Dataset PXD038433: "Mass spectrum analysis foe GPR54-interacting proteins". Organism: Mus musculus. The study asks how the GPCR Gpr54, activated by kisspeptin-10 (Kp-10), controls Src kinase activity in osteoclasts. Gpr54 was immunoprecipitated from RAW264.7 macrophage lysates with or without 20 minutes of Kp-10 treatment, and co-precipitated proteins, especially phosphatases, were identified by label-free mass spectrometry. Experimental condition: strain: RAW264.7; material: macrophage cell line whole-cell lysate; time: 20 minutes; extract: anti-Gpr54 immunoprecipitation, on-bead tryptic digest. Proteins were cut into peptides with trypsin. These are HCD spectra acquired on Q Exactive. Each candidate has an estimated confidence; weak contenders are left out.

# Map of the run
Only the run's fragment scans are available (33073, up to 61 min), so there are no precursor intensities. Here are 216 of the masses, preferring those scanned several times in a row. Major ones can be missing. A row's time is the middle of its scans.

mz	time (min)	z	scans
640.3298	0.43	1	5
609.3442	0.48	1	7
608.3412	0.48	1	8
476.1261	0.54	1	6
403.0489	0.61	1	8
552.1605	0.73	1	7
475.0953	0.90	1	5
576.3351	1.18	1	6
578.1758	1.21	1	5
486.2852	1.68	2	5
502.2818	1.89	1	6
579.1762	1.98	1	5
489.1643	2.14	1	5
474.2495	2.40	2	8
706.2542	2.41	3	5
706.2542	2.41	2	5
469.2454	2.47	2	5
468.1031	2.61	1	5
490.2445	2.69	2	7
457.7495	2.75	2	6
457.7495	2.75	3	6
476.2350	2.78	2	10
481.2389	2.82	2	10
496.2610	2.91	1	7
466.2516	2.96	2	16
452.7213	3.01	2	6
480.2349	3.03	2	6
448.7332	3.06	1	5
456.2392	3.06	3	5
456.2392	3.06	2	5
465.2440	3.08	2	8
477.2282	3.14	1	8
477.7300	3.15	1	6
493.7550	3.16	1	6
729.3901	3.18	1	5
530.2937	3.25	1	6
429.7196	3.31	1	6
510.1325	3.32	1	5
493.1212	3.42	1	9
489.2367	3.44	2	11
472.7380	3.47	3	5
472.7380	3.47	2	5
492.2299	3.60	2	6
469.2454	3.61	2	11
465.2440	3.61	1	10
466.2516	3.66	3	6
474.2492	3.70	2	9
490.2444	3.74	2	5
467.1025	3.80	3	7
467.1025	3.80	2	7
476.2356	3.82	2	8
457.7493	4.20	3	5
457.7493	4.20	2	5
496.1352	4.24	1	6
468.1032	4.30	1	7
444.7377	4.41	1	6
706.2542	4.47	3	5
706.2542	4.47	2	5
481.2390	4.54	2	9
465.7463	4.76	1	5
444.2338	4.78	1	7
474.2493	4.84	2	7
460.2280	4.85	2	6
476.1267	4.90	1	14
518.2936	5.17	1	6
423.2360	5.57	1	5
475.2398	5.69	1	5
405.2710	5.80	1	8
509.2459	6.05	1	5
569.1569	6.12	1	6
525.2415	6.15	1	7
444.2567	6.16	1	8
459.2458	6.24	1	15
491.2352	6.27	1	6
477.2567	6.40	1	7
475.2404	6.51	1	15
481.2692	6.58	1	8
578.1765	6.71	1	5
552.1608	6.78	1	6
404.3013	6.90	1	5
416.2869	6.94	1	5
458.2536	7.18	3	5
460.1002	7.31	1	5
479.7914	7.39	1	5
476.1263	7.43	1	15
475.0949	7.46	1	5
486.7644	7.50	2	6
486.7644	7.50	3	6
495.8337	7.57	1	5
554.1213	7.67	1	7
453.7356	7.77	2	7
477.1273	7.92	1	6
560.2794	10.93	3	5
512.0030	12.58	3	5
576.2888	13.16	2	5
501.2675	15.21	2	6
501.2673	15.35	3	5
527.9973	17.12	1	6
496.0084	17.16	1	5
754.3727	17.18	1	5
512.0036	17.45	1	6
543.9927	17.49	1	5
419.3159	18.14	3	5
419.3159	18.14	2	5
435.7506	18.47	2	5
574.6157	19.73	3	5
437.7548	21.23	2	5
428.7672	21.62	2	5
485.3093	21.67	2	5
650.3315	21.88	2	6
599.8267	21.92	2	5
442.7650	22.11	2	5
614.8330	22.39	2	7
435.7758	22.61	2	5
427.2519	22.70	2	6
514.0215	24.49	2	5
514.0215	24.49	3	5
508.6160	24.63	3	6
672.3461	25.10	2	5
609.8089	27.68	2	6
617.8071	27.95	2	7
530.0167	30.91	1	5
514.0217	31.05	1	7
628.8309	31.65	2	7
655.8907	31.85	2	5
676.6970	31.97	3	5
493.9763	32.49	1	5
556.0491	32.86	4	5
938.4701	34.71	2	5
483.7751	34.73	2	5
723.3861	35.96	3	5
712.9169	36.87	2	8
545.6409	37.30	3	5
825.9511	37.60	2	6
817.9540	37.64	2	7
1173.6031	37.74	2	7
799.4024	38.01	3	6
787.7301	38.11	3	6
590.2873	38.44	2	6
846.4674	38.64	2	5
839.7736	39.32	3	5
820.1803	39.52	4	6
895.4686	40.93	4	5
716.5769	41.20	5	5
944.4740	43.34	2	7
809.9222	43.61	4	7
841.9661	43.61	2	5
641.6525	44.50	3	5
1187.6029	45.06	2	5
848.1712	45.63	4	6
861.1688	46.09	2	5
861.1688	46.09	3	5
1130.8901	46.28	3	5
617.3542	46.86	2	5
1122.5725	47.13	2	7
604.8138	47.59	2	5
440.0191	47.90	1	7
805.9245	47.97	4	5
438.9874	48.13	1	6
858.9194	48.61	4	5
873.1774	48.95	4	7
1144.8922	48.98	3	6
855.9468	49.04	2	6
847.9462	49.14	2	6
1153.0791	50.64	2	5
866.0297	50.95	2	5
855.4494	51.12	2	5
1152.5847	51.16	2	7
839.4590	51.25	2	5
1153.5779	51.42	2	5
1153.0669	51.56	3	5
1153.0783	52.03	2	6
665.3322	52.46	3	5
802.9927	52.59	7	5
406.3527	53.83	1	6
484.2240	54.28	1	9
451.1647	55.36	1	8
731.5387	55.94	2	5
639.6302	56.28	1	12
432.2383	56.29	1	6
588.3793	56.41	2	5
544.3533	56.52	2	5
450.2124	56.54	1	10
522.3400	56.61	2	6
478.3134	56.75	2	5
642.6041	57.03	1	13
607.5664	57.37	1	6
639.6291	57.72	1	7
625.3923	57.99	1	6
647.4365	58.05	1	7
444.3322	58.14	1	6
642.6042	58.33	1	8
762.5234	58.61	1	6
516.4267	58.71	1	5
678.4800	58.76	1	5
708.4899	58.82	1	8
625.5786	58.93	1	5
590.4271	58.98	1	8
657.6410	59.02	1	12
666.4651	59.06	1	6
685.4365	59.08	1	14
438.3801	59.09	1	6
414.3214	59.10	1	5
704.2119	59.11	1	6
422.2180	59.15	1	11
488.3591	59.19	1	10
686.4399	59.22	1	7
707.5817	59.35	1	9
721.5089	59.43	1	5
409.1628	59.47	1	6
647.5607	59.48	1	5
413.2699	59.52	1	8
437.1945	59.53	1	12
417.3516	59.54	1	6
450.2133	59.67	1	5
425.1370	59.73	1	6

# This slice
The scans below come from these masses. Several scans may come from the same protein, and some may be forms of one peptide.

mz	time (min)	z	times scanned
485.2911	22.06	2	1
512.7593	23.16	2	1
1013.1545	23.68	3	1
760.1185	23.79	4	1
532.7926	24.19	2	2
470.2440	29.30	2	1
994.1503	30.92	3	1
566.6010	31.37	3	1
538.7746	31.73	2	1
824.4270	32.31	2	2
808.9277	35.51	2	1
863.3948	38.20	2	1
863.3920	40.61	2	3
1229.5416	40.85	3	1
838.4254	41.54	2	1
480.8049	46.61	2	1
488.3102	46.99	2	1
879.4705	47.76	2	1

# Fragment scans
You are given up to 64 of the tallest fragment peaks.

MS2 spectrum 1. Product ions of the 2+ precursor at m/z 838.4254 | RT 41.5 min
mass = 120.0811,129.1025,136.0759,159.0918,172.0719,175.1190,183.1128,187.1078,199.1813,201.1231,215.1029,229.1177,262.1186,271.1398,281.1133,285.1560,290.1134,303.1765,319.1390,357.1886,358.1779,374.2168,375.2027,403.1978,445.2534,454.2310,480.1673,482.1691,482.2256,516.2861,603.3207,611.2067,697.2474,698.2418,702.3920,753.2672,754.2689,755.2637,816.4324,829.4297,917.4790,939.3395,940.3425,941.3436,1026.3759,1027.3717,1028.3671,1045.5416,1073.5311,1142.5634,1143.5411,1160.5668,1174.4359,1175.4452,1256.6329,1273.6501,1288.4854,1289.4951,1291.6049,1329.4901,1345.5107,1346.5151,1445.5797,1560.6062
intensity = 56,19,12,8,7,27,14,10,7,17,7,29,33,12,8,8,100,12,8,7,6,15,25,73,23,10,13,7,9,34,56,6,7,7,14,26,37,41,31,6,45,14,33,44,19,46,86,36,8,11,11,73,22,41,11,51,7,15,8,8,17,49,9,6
Peaks accounted for: y1 175.1190 | y2 303.1765 | y3 374.2168 | y4 445.2534 | y6 603.3207 | y7 702.3920 | y8 816.4324 | y9 917.4790 | y10 1045.5416 | y12 1273.6501 | b2 290.1134 | b3 403.1978 | b4 516.2861 | b9 1073.5311 | b10 1160.5668 | y3-NH3 357.1886 | y12-NH3 1256.6329 | b10-H2O 1142.5634 | b10-NH3 1143.5411 | a2 262.1186 | a3 375.2027 | precursor-H2O 2+ 829.4297 | int VS 187.1078 | int LD-CO 201.1231 | int LD 229.1177 | int AAQ 271.1398 | F immonium 120.0811
Top hit: (fo)-NFILDQTNVSAAAQR - fairly high

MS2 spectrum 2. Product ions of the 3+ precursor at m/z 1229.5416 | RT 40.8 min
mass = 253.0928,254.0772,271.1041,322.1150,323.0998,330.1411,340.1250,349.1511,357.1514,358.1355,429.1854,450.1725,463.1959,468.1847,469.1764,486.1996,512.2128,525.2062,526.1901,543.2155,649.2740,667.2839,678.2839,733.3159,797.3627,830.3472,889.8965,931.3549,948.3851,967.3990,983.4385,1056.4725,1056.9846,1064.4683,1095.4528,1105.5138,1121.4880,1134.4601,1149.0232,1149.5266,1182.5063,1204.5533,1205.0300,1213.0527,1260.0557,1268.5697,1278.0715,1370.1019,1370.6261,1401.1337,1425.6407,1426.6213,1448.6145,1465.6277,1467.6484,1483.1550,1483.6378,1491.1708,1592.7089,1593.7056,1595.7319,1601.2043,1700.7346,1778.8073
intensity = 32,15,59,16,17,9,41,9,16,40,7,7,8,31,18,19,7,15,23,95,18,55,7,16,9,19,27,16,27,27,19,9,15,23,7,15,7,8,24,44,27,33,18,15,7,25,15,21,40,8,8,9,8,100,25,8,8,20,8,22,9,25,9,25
Peaks accounted for: y5 667.2839 | y6 830.3472 | y7 967.3990 | y8 1095.4528 | y9 1182.5063 | y11 1465.6277 | y11 2+ 733.3159 | y12 1593.7056 | y12 2+ 797.3627 | y14 1778.8073 | y14 2+ 889.8965 | y16 2+ 1056.4725 | y18 2+ 1149.0232 | y19 2+ 1213.0527 | y21 2+ 1370.1019 | y23 2+ 1491.1708 | y25 2+ 1601.2043 | b2 271.1041 | b3 358.1355 | b4 486.1996 | b5 543.2155 | b8 948.3851 | b9 1134.4601 | y4-H2O 512.2128 | y11-NH3 1448.6145 | y19-NH3 2+ 1204.5533 | y20-NH3 2+ 1268.5697 | y22-NH3 2+ 1425.6407 | y25-NH3 2+ 1592.7089 | b2-H2O 253.0928 | b2-NH3 254.0772 | b3-H2O 340.1250 | b4-H2O 468.1847 | b4-NH3 469.1764 | b5-H2O 525.2062 | b5-NH3 526.1901 | b8-NH3 931.3549 | a3 330.1411 | int QGY 349.1511 | int NQW 429.1854 | int QGYN 463.1959 | y18 2+ isotope 1149.5266
Top hit: (fo)-NQSQGYNQWQQGQFWGQKPWSQHYHQGYY - fairly high

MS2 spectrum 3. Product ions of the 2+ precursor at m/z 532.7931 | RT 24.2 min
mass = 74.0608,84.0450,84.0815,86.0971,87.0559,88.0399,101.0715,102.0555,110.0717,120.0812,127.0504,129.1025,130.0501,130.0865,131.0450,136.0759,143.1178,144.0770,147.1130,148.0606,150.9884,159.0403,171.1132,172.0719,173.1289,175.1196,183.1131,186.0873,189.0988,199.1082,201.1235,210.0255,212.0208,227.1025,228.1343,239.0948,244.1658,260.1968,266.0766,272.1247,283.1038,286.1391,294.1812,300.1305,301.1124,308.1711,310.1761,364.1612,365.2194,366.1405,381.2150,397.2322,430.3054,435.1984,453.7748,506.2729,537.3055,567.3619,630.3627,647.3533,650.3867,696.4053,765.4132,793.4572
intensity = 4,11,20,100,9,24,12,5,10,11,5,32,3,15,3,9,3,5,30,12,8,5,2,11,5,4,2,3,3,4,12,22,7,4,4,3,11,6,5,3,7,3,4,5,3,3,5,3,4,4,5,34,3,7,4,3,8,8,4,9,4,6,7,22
Peaks accounted for: y1 147.1130 | y2 260.1968 | y4 430.3054 | y5 567.3619 | y6 696.4053 | y7 793.4572 | y7 2+ 397.2322 | y8 2+ 453.7748 | b1 159.0403 | b2 272.1247 | y1-H2O 129.1025 | y1-NH3 130.0865 | a1 131.0450 | int AV-CO 143.1178 | int AV 171.1132 | int PE-CO 199.1082 | int PE 227.1025 | int HAV 308.1711 | int PEH 364.1612 | int PEHA 435.1984 | int PEHAVL 647.3533 | E-H2O immonium 84.0450 | K-NH3 immonium 84.0815 | L/I immonium 86.0971 | D immonium 88.0399 | E immonium 102.0555 | H immonium 110.0717
Top hit: (carb)-DLPEHAVLK - fairly high

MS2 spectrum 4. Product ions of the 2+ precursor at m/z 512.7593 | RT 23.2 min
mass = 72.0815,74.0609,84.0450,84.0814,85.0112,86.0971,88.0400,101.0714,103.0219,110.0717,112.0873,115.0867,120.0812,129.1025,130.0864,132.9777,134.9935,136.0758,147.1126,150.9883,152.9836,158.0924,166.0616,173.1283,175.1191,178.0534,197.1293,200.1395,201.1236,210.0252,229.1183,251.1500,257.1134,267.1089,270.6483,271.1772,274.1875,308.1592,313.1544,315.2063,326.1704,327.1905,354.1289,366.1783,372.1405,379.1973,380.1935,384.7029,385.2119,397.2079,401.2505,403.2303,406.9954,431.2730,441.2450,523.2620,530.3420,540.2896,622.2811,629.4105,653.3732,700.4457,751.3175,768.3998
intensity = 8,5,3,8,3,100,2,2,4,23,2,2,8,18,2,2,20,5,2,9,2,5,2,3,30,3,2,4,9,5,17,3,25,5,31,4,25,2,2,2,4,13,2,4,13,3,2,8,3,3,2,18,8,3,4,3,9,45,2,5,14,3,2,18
Peaks accounted for: y1 175.1191 | y2 274.1875 | y3 403.2303 | y4 540.2896 | y4 2+ 270.6483 | y5 653.3732 | y5 2+ 327.1905 | y6 768.3998 | y6 2+ 384.7029 | y7 2+ 441.2450 | b2 257.1134 | b3 372.1405 | b5 622.2811 | y1-NH3 158.0924 | y4-NH3 523.2620 | b3-H2O 354.1289 | a2 229.1183 | int IH 251.1500 | int HE 267.1089 | int DIH 366.1783 | int IHE 380.1935 | V immonium 72.0815 | E-H2O immonium 84.0450 | L/I immonium 86.0971 | D immonium 88.0400 | H immonium 110.0717 | R-NH3 immonium 112.0873
Top hit: (fo)-DIDIHEVR - fairly high

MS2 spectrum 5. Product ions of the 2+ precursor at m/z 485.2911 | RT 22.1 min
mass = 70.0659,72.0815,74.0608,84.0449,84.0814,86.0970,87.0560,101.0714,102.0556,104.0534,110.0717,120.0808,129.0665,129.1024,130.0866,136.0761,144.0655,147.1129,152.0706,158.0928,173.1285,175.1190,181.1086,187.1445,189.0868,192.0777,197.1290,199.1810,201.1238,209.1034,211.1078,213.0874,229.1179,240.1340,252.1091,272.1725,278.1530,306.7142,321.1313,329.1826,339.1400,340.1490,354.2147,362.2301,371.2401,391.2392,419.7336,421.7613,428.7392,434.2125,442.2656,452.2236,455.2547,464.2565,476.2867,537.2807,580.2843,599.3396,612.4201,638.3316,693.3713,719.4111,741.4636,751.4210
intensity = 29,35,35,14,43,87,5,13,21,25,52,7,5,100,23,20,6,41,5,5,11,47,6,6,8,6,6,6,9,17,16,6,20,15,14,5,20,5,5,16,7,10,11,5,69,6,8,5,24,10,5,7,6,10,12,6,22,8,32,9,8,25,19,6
Peaks accounted for: y1 175.1190 | y3 371.2401 | y5 612.4201 | y5 2+ 306.7142 | y6 741.4636 | y7 2+ 421.7613 | b2 229.1179 | b5 599.3396 | y1-NH3 158.0928 | y3-NH3 354.2147 | y6-H2O 2+ 362.2301 | b2-H2O 211.1078 | b3-H2O 340.1490 | a2 201.1238 | precursor-H2O 2+ 476.2867 | P immonium 70.0659 | V immonium 72.0815 | T immonium 74.0608 | E-H2O immonium 84.0449 | K-NH3 immonium 84.0814 | L/I immonium 86.0970 | E immonium 102.0556
Top hit: (fo)-VTEKIPVR - fairly high

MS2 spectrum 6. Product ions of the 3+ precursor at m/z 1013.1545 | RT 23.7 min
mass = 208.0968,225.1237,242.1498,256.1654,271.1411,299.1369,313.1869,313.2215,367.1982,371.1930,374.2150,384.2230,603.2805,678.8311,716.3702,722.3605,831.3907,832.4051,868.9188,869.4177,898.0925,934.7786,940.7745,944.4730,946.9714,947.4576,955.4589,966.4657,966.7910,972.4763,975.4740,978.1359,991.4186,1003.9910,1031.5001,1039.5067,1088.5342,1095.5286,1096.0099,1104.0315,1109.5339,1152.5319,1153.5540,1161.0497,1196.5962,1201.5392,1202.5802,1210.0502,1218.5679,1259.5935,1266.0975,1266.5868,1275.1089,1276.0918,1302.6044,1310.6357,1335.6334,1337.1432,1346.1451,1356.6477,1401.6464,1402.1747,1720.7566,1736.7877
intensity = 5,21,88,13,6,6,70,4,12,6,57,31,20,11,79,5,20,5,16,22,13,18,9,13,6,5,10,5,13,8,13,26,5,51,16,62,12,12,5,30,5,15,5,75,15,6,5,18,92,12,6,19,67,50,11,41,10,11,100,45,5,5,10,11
Peaks accounted for: y4 374.2150 | y7 603.2805 | y8 716.3702 | y9 831.3907 | y10 944.4730 | y11 1031.5001 | y12 1088.5342 | y13 1202.5802 | y14 1259.5935 | y15 1356.6477 | y15 2+ 678.8311 | b2 242.1498 | b3 313.1869 | b4 384.2230 | b12 1196.5962 | b19 2+ 975.4740 | b22 2+ 1104.0315 | b26 2+ 1275.1089 | b2-NH3 225.1237 | b4-NH3 367.1982 | b10-NH3 966.4657 | b16-H2O 2+ 832.4051 | b22-NH3 2+ 1095.5286 | b23-H2O 2+ 1152.5319 | b26-H2O 2+ 1266.0975 | b26-NH3 2+ 1266.5868 | int AAL 256.1654 | int QAA 271.1411 | int AALD 371.1930
Top hit: LQAALDNEAGGRPAM(cam)EPGNGSLDLGGDAAGR - low; or LQAALDNEAGGRPAME(cam)PGNGSLDLGGDAAGR - very low
Localization is not certain.

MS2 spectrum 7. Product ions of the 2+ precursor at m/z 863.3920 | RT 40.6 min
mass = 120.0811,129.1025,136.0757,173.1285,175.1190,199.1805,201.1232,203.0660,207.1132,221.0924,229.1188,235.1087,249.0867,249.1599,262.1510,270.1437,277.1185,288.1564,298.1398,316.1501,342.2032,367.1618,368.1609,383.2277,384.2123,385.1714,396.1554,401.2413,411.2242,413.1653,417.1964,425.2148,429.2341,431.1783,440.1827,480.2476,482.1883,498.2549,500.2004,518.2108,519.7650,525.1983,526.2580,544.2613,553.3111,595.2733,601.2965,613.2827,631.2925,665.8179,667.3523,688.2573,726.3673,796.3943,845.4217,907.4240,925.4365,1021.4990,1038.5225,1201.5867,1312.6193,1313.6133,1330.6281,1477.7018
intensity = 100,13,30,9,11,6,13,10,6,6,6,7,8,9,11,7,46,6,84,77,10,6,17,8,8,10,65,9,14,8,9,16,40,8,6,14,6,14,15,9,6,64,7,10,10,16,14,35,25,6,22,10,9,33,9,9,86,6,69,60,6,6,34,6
Peaks accounted for: y1 175.1190 | y2 262.1510 | y3 425.2148 | y4 553.3111 | y5 667.3523 | y6 796.3943 | y7 925.4365 | y8 1038.5225 | y8 2+ 519.7650 | y9 1201.5867 | y9 2+ 601.2965 | y10 1330.6281 | y10 2+ 665.8179 | y11 1477.7018 | b2 249.0867 | b3 396.1554 | b4 525.1983 | b5 688.2573 | y7-H2O 907.4240 | y8-NH3 1021.4990 | y10-H2O 1312.6193 | y10-NH3 1313.6133 | a2 221.0924 | a3 368.1609 | int FE 277.1185 | int YFE 440.1827 | F immonium 120.0811 | Y immonium 136.0757
Top hit: (fo)-GYFEYIEENKYSR - fairly high

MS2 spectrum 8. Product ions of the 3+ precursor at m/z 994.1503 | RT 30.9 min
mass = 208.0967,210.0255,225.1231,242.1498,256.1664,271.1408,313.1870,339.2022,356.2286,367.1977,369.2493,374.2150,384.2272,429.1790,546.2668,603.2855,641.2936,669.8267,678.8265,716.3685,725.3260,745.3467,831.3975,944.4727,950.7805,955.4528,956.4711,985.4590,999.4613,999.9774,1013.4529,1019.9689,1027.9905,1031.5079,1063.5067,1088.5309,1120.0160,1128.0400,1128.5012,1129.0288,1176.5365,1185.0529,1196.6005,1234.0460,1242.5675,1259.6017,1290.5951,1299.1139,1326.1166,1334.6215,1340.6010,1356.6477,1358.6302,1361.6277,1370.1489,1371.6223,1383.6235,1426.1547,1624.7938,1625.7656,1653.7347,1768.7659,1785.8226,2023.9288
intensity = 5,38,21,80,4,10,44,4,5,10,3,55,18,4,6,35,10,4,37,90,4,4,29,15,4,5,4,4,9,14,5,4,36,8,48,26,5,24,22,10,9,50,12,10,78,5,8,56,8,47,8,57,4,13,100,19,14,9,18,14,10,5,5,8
Peaks accounted for: y4 374.2150 | y6 546.2668 | y7 603.2855 | y8 716.3685 | y9 831.3975 | y10 944.4727 | y11 1031.5079 | y12 1088.5309 | y14 1259.6017 | y15 1356.6477 | y15 2+ 678.8265 | y21 2+ 999.4613 | y22 2+ 1027.9905 | y23 2+ 1063.5067 | y24 2+ 1128.0400 | y25 2+ 1185.0529 | y26 2+ 1242.5675 | y27 2+ 1299.1139 | y28 2+ 1334.6215 | y29 2+ 1370.1489 | b2 242.1498 | b3 313.1870 | b4 384.2272 | b12 1196.6005 | b16 1624.7938 | y15-H2O 2+ 669.8267 | y25-NH3 2+ 1176.5365 | y26-NH3 2+ 1234.0460 | y27-NH3 2+ 1290.5951 | y28-NH3 2+ 1326.1166 | y29-NH3 2+ 1361.6277 | b2-NH3 225.1231 | b4-NH3 367.1977 | a4 356.2286 | int AAL 256.1664 | int QAA 271.1408 | int PAME 429.1790
Top hit: LQAALDNEAGGRPAMEPGNGSLDLGGDAAGR - high

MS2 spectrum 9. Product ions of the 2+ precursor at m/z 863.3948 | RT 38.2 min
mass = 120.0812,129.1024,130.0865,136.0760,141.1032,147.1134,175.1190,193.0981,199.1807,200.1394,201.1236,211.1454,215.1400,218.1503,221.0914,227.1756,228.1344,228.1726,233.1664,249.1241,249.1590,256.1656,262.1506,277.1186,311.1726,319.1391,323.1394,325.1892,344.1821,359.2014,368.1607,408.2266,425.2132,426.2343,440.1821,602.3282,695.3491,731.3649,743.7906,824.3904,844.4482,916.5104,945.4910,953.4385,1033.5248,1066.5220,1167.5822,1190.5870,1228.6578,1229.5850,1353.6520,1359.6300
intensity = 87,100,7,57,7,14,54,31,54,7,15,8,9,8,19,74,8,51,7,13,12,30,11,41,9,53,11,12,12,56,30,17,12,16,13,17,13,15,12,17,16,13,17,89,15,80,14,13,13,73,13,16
The same precursor as scan 7, but 2 min earlier. A modification may sit on another residue here, which would move the fragments between the two sites. The peaks in common include scan 7's y1, y2 and y3.
Peaks accounted for: y1 175.1190 | y2 262.1506 | y3 425.2132 | y5 695.3491 | y6 824.3904 | y7 953.4385 | y8 1066.5220 | y9 1229.5850 | b2 221.0914 | b3 368.1607 | a2 193.0981 | int FE-CO 249.1241 | int FE 277.1186 | int YFE 440.1821 | F immonium 120.0812 | Y immonium 136.0760
Top hit: GYFEYIEENK(fo)YSR - fairly high

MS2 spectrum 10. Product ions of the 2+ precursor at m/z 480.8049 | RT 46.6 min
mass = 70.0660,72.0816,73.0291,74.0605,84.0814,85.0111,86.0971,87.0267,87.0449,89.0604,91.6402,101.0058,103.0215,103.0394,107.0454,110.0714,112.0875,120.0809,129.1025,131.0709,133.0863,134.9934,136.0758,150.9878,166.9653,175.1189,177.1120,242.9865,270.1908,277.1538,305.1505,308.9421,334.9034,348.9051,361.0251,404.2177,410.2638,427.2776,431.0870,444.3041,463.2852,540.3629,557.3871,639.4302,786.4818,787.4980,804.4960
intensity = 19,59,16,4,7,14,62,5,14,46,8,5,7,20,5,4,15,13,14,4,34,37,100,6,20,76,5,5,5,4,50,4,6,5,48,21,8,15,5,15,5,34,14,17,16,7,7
Peaks accounted for: y1 175.1189 | y3 444.3041 | y4 557.3871 | y6 2+ 410.2638 | b2 305.1505 | b3 404.2177 | b6 786.4818 | y3-NH3 427.2776 | y4-NH3 540.3629 | y5-NH3 639.4302 | a2 277.1538 | int LR 270.1908 | V immonium 72.0816 | L/I immonium 86.0971 | R-NH3 immonium 112.0875 | Y immonium 136.0758
Top hit: (fo)-IYVLLRR - fairly high

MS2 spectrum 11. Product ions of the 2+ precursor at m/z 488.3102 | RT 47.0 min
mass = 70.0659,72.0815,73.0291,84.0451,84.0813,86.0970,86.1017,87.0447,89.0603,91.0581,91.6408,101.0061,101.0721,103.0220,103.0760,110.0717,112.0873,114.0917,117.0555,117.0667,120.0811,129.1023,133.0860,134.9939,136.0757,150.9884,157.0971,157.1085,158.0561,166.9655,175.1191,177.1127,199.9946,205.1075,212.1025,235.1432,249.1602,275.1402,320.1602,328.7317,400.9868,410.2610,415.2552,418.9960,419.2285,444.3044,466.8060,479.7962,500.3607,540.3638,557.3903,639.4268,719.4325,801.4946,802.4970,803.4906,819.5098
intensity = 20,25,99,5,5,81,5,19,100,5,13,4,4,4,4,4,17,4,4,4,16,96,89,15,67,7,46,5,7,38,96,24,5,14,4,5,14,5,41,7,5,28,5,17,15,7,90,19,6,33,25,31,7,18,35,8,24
Compared with scan 10, the neutral mass is about 15.01 Da heavier. Shared peaks include that scan's y1, y3, y4 and y6 2+. Shifted by that mass: scan 10's b2 to 320.1602, b3 to 419.2285, b6 to 801.4946.
Peaks accounted for: y1 175.1191 | y3 444.3044 | y4 557.3903 | y5 2+ 328.7317 | y6 2+ 410.2610 | b1 157.0971 | b2 320.1602 | b3 419.2285 | b6 801.4946 | y1-H2O 157.1085 | y4-NH3 540.3638 | y5-NH3 639.4268 | y6-NH3 802.4970 | a1 129.1023 | precursor-NH3 2+ 479.7962 | V immonium 72.0815 | L/I immonium 86.0970 | R-NH3 immonium 112.0873 | Y immonium 136.0757
Top hit: (carb)-IYVLLRR - fairly high

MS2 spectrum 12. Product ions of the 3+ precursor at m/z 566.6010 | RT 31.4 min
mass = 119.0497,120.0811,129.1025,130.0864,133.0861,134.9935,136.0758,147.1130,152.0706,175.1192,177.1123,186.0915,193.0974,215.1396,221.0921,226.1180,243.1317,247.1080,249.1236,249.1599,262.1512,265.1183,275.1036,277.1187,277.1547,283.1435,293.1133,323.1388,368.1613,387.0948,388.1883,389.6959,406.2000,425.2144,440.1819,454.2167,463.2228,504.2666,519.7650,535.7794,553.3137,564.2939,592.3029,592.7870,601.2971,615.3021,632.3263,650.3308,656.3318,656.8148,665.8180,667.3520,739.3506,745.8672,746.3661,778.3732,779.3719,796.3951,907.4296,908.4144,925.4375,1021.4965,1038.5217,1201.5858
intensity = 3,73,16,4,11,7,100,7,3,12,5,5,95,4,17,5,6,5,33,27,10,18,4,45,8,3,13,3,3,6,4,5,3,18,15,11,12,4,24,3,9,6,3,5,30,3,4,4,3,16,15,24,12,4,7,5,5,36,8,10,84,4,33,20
Against scan 7, this peptide measures about 27.99 Da lighter. The peaks in common include that scan's y5, y6, y7, y8, y8 2+, y9, y9 2+ and y10 2+. Moved by the same mass: that scan's b2 to 221.0921, b3 to 368.1613.
Peaks accounted for: y1 175.1192 | y2 262.1512 | y3 425.2144 | y4 553.3137 | y5 667.3520 | y6 796.3951 | y7 925.4375 | y7 2+ 463.2228 | y8 1038.5217 | y8 2+ 519.7650 | y9 1201.5858 | y9 2+ 601.2971 | y10 2+ 665.8180 | y11 2+ 739.3506 | b2 221.0921 | b3 368.1613 | y5-NH3 650.3308 | y6-NH3 779.3719 | y6-H2O 2+ 389.6959 | y7-H2O 907.4296 | y7-NH3 908.4144 | y7-H2O 2+ 454.2167 | y8-NH3 1021.4965 | y9-NH3 2+ 592.7870 | y10-H2O 2+ 656.8148 | a2 193.0974 | int IE-CO 215.1396 | int IE 243.1317 | int FE-CO 249.1236 | int YI-CO 249.1599 | int EY-CO 265.1183 | int EY-H2O 275.1036 | int FE 277.1187 | int YI 277.1547 | int EY 293.1133 | int EYI-H2O 388.1883 | int EYI 406.2000 | int YFE 440.1819 | F immonium 120.0811 | Y immonium 136.0758
Top hit: GYFEYIEENKYSR - high

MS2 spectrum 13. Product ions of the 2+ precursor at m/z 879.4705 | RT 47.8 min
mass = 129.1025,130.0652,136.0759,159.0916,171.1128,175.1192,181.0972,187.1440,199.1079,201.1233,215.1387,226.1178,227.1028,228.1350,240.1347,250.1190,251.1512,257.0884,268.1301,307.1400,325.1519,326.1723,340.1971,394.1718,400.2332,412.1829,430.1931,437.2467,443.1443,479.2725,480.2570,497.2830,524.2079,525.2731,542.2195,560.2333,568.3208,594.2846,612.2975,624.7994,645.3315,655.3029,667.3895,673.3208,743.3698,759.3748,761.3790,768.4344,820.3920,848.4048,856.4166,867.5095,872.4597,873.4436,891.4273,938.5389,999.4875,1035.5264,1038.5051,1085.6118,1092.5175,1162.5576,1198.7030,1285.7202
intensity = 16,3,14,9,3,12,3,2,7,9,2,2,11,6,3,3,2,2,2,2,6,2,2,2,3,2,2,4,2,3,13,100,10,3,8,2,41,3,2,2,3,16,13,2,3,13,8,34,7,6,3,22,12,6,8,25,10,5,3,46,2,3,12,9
Peaks accounted for: y1 175.1192 | y4 400.2332 | y5 497.2830 | y6 568.3208 | y7 667.3895 | y8 768.4344 | y9 867.5095 | y10 938.5389 | y11 1085.6118 | y12 1198.7030 | y13 1285.7202 | b6 560.2333 | b7 673.3208 | b8 820.3920 | b9 891.4273 | y5-NH3 480.2570 | b3-H2O 257.0884 | b6-H2O 542.2195 | b7-H2O 655.3029 | int AV 171.1128 | int PT-H2O 181.0972 | int PT 199.1079 | int SL 201.1233 | int PGA 226.1178
Top hit: (carb)-SSGPTSLFAVTVAPPGAR - fairly high

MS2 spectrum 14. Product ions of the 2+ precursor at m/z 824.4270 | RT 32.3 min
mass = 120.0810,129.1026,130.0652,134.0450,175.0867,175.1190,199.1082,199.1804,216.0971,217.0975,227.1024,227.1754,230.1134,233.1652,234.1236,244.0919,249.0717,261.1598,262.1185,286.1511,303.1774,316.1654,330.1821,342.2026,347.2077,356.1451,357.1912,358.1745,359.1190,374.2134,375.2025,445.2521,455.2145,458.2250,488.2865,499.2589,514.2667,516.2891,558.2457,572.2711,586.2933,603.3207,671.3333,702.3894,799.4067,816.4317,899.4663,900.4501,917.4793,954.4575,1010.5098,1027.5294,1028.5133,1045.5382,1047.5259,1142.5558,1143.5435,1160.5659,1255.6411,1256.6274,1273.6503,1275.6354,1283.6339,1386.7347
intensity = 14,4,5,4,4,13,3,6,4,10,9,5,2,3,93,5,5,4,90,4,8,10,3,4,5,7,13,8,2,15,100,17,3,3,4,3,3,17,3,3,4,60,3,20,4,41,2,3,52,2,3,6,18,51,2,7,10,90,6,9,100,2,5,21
Relative to scan 1, this peptide measures about 28.00 Da lighter. The peaks in common include scan 1's y1, y2, y3, y4, y7, y8, y9 and y12. Shifted by that mass: scan 1's b2 to 262.1185, b3 to 375.2025, b4 to 488.2865, b9 to 1045.5382.
Peaks accounted for: y1 175.1190 | y2 303.1774 | y3 374.2134 | y4 445.2521 | y5 516.2891 | y7 702.3894 | y8 816.4317 | y9 917.4793 | y11 1160.5659 | y12 1273.6503 | y13 1386.7347 | b2 262.1185 | b3 375.2025 | b4 488.2865 | b9 1045.5382 | y2-NH3 286.1511 | y5-NH3 499.2589 | y8-NH3 799.4067 | y9-H2O 899.4663 | y9-NH3 900.4501 | y10-H2O 2+ 514.2667 | y11-H2O 1142.5558 | y11-NH3 1143.5435 | y11-NH3 2+ 572.2711 | y12-H2O 1255.6411 | b3-H2O 357.1912 | b3-NH3 358.1745 | b5-NH3 586.2933 | b9-H2O 1027.5294 | b9-NH3 1028.5133 | b12-H2O 1256.6274 | a2 234.1236 | a3 347.2077 | int IL-CO 199.1804 | int TN 216.0971 | int IL 227.1754 | int QT 230.1134 | int FI-CO 233.1652 | int DQ 244.0919 | int FI 261.1598 | int ILD 342.2026 | int LDQT 458.2250 | F immonium 120.0810
Top hit: NFILDQTNVSAAAQR - high

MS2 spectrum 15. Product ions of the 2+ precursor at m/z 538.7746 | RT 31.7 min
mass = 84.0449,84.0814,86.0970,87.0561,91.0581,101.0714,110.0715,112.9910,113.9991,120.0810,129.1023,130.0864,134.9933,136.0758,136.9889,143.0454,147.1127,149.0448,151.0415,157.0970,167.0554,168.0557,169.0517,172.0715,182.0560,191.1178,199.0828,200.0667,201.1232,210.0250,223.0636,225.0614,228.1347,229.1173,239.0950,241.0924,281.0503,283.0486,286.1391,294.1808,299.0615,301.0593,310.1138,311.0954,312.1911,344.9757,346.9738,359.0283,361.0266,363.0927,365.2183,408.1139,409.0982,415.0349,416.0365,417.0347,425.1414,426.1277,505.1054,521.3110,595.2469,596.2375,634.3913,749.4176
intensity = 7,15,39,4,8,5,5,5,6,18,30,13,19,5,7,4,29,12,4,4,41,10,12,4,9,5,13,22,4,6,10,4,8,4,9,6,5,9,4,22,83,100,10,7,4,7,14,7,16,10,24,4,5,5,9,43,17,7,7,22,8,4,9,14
Peaks accounted for: y1 147.1127 | y2 294.1808 | y3 365.2183 | y5 521.3110 | y6 634.3913 | y7 749.4176 | b1 143.0454 | b2 200.0667 | y1-H2O 129.1023 | y1-NH3 130.0864 | b2-H2O 182.0560 | b3-H2O 310.1138 | b3-NH3 311.0954 | b4-H2O 425.1414 | b4-NH3 426.1277 | b6-H2O 595.2469 | a2 172.0715 | int GVA 228.1347 | int DLG 286.1391 | Q-NH3 immonium 84.0449 | K-NH3 immonium 84.0814 | L/I immonium 86.0970 | N immonium 87.0561 | Q immonium 101.0714 | F immonium 120.0810
Top hit: (fo)-NGQDLGVAFK - low

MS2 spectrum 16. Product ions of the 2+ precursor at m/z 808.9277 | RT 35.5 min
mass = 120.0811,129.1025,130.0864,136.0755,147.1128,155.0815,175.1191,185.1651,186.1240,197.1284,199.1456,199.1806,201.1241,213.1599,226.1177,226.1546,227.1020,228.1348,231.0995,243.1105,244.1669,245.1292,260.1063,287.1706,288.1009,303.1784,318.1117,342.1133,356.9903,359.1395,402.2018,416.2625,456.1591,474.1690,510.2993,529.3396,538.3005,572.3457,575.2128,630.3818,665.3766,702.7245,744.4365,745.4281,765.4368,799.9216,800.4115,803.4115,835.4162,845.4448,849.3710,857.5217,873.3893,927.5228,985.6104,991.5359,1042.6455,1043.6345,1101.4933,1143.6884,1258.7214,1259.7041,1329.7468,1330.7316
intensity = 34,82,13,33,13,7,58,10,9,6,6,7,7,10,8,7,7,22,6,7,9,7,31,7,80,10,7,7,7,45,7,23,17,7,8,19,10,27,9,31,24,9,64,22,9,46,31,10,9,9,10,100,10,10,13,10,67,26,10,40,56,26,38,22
Peaks accounted for: y1 175.1191 | y2 303.1784 | y3 416.2625 | y4 529.3396 | y6 744.4365 | y7 857.5217 | y8 985.6104 | y9 1042.6455 | y10 1143.6884 | y10 2+ 572.3457 | y11 1258.7214 | y12 1329.7468 | y12 2+ 665.3766 | b2 288.1009 | b3 359.1395 | b4 474.1690 | b5 575.2128 | b3-NH3 342.1133 | b4-H2O 456.1591 | a2 260.1063 | precursor-H2O 2+ 799.9216 | precursor-NH3 2+ 800.4115 | int GK 186.1240 | int LN 228.1348 | int TGK 287.1706 | int MAD 318.1117 | int DTGK 402.2018
Top hit: (fo)-QMADTGKLNTLLQR - fairly high

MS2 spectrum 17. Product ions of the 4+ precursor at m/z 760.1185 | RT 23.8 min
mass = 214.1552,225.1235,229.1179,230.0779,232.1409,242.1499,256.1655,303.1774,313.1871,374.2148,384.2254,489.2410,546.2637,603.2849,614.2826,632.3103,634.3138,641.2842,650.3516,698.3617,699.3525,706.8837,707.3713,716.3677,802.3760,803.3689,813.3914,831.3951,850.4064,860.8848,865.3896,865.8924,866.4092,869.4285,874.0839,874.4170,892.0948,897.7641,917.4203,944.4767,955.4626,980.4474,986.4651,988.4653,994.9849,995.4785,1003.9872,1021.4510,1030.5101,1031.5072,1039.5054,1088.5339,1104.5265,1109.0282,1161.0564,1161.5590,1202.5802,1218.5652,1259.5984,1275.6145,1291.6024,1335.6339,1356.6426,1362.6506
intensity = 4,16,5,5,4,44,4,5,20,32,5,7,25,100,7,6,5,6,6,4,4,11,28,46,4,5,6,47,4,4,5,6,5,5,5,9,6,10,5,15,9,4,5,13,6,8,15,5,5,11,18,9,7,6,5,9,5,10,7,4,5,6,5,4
Peaks accounted for: y2 232.1409 | y3 303.1774 | y4 374.2148 | y5 489.2410 | y6 546.2637 | y7 603.2849 | y8 716.3677 | y9 831.3951 | y10 944.4767 | y11 1031.5072 | y12 1088.5339 | y13 1202.5802 | y14 1259.5984 | y15 1356.6426 | b2 242.1499 | b3 313.1871 | b4 384.2254 | y8-H2O 698.3617 | y9-H2O 813.3914 | b2-NH3 225.1235 | a2 214.1552 | int LD 229.1179 | int DN 230.0779 | int AAL 256.1655
Top hit: LQAALDNEAGGRPAM(cam)EPGNGSLDLGGDAAGR - very low; or LQAALDNE(cam)AGGRPAMEPGNGSLDLGGDAAGR - very low; or LQAALDNEAGGRPAME(cam)PGNGSLDLGGDAAGR - very low; or LQAALD(cam)NEAGGRPAMEPGNGSLDLGGDAAGR - very low
Localization is not certain.

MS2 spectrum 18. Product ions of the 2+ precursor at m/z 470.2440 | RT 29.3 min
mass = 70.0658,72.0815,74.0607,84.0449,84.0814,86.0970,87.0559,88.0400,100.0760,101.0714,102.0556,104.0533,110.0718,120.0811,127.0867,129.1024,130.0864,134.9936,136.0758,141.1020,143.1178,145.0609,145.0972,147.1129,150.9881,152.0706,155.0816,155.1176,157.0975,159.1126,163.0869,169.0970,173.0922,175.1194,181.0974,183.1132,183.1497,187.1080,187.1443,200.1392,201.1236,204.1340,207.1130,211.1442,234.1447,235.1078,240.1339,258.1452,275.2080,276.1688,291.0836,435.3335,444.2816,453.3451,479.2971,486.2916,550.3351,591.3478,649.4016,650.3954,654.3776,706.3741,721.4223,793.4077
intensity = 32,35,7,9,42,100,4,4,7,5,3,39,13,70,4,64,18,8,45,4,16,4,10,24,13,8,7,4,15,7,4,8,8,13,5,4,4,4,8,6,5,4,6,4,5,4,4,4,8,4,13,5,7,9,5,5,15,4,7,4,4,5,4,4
Peaks accounted for: y1 147.1129 | y2 275.2080 | y4 479.2971 | y5 550.3351 | y6 649.4016 | b2 291.0836 | y1-H2O 129.1024 | y1-NH3 130.0864 | V immonium 72.0815 | K-NH3 immonium 84.0814 | M immonium 104.0533 | F immonium 120.0811
Top hit: (fo)-MMVAGFKK - medium

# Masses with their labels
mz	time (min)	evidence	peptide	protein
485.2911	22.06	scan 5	(fo)-VTEKIPVR	Hnrnpu
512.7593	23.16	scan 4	(fo)-DIDIHEVR	Hnrnpu
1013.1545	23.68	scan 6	LQAALDNEAGGRPAM(cam)EPGNGSLDLGGDAAGR (uncertain)	Hnrnpu, if the peptide is right
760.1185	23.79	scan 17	LQAALDNEAGGRPAM(cam)EPGNGSLDLGGDAAGR (only a guess)	Hnrnpu, if the peptide is right
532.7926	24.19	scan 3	(carb)-DLPEHAVLK	Hnrnpu
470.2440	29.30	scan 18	(fo)-MMVAGFKK (uncertain)	Hnrnpu, if the peptide is right
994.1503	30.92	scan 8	LQAALDNEAGGRPAMEPGNGSLDLGGDAAGR	Hnrnpu
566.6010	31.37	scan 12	GYFEYIEENKYSR	Hnrnpu
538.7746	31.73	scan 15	(fo)-NGQDLGVAFK (only a guess)	Hnrnpu, if the peptide is right
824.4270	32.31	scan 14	NFILDQTNVSAAAQR	Hnrnpu
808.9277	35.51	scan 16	(fo)-QMADTGKLNTLLQR	Hnrnpu
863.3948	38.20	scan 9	GYFEYIEENK(fo)YSR	Hnrnpu
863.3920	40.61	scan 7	(fo)-GYFEYIEENKYSR	Hnrnpu
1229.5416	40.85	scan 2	(fo)-NQSQGYNQWQQGQFWGQKPWSQHYHQGYY	Hnrnpu
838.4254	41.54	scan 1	(fo)-NFILDQTNVSAAAQR	Hnrnpu
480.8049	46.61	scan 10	(fo)-IYVLLRR	Erh
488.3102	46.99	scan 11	(carb)-IYVLLRR	Erh
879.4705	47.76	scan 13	(carb)-SSGPTSLFAVTVAPPGAR	Hnrnpu

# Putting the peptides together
- Scans 1, 2, 3, 4, 5, 7, 8, 9, 12, 13, 14 and 16: 9 peptides of Heterogeneous nuclear ribonucleoprotein U (Hnrnpu, Q8VEK3). These scans cover residues 38-68, 182-199, 232-244, 316-323, 329-336, 521-534, 552-566, 603-611 and 772-800 of its 800 residues. Scans 6, 15, 17 and 18 may belong here too.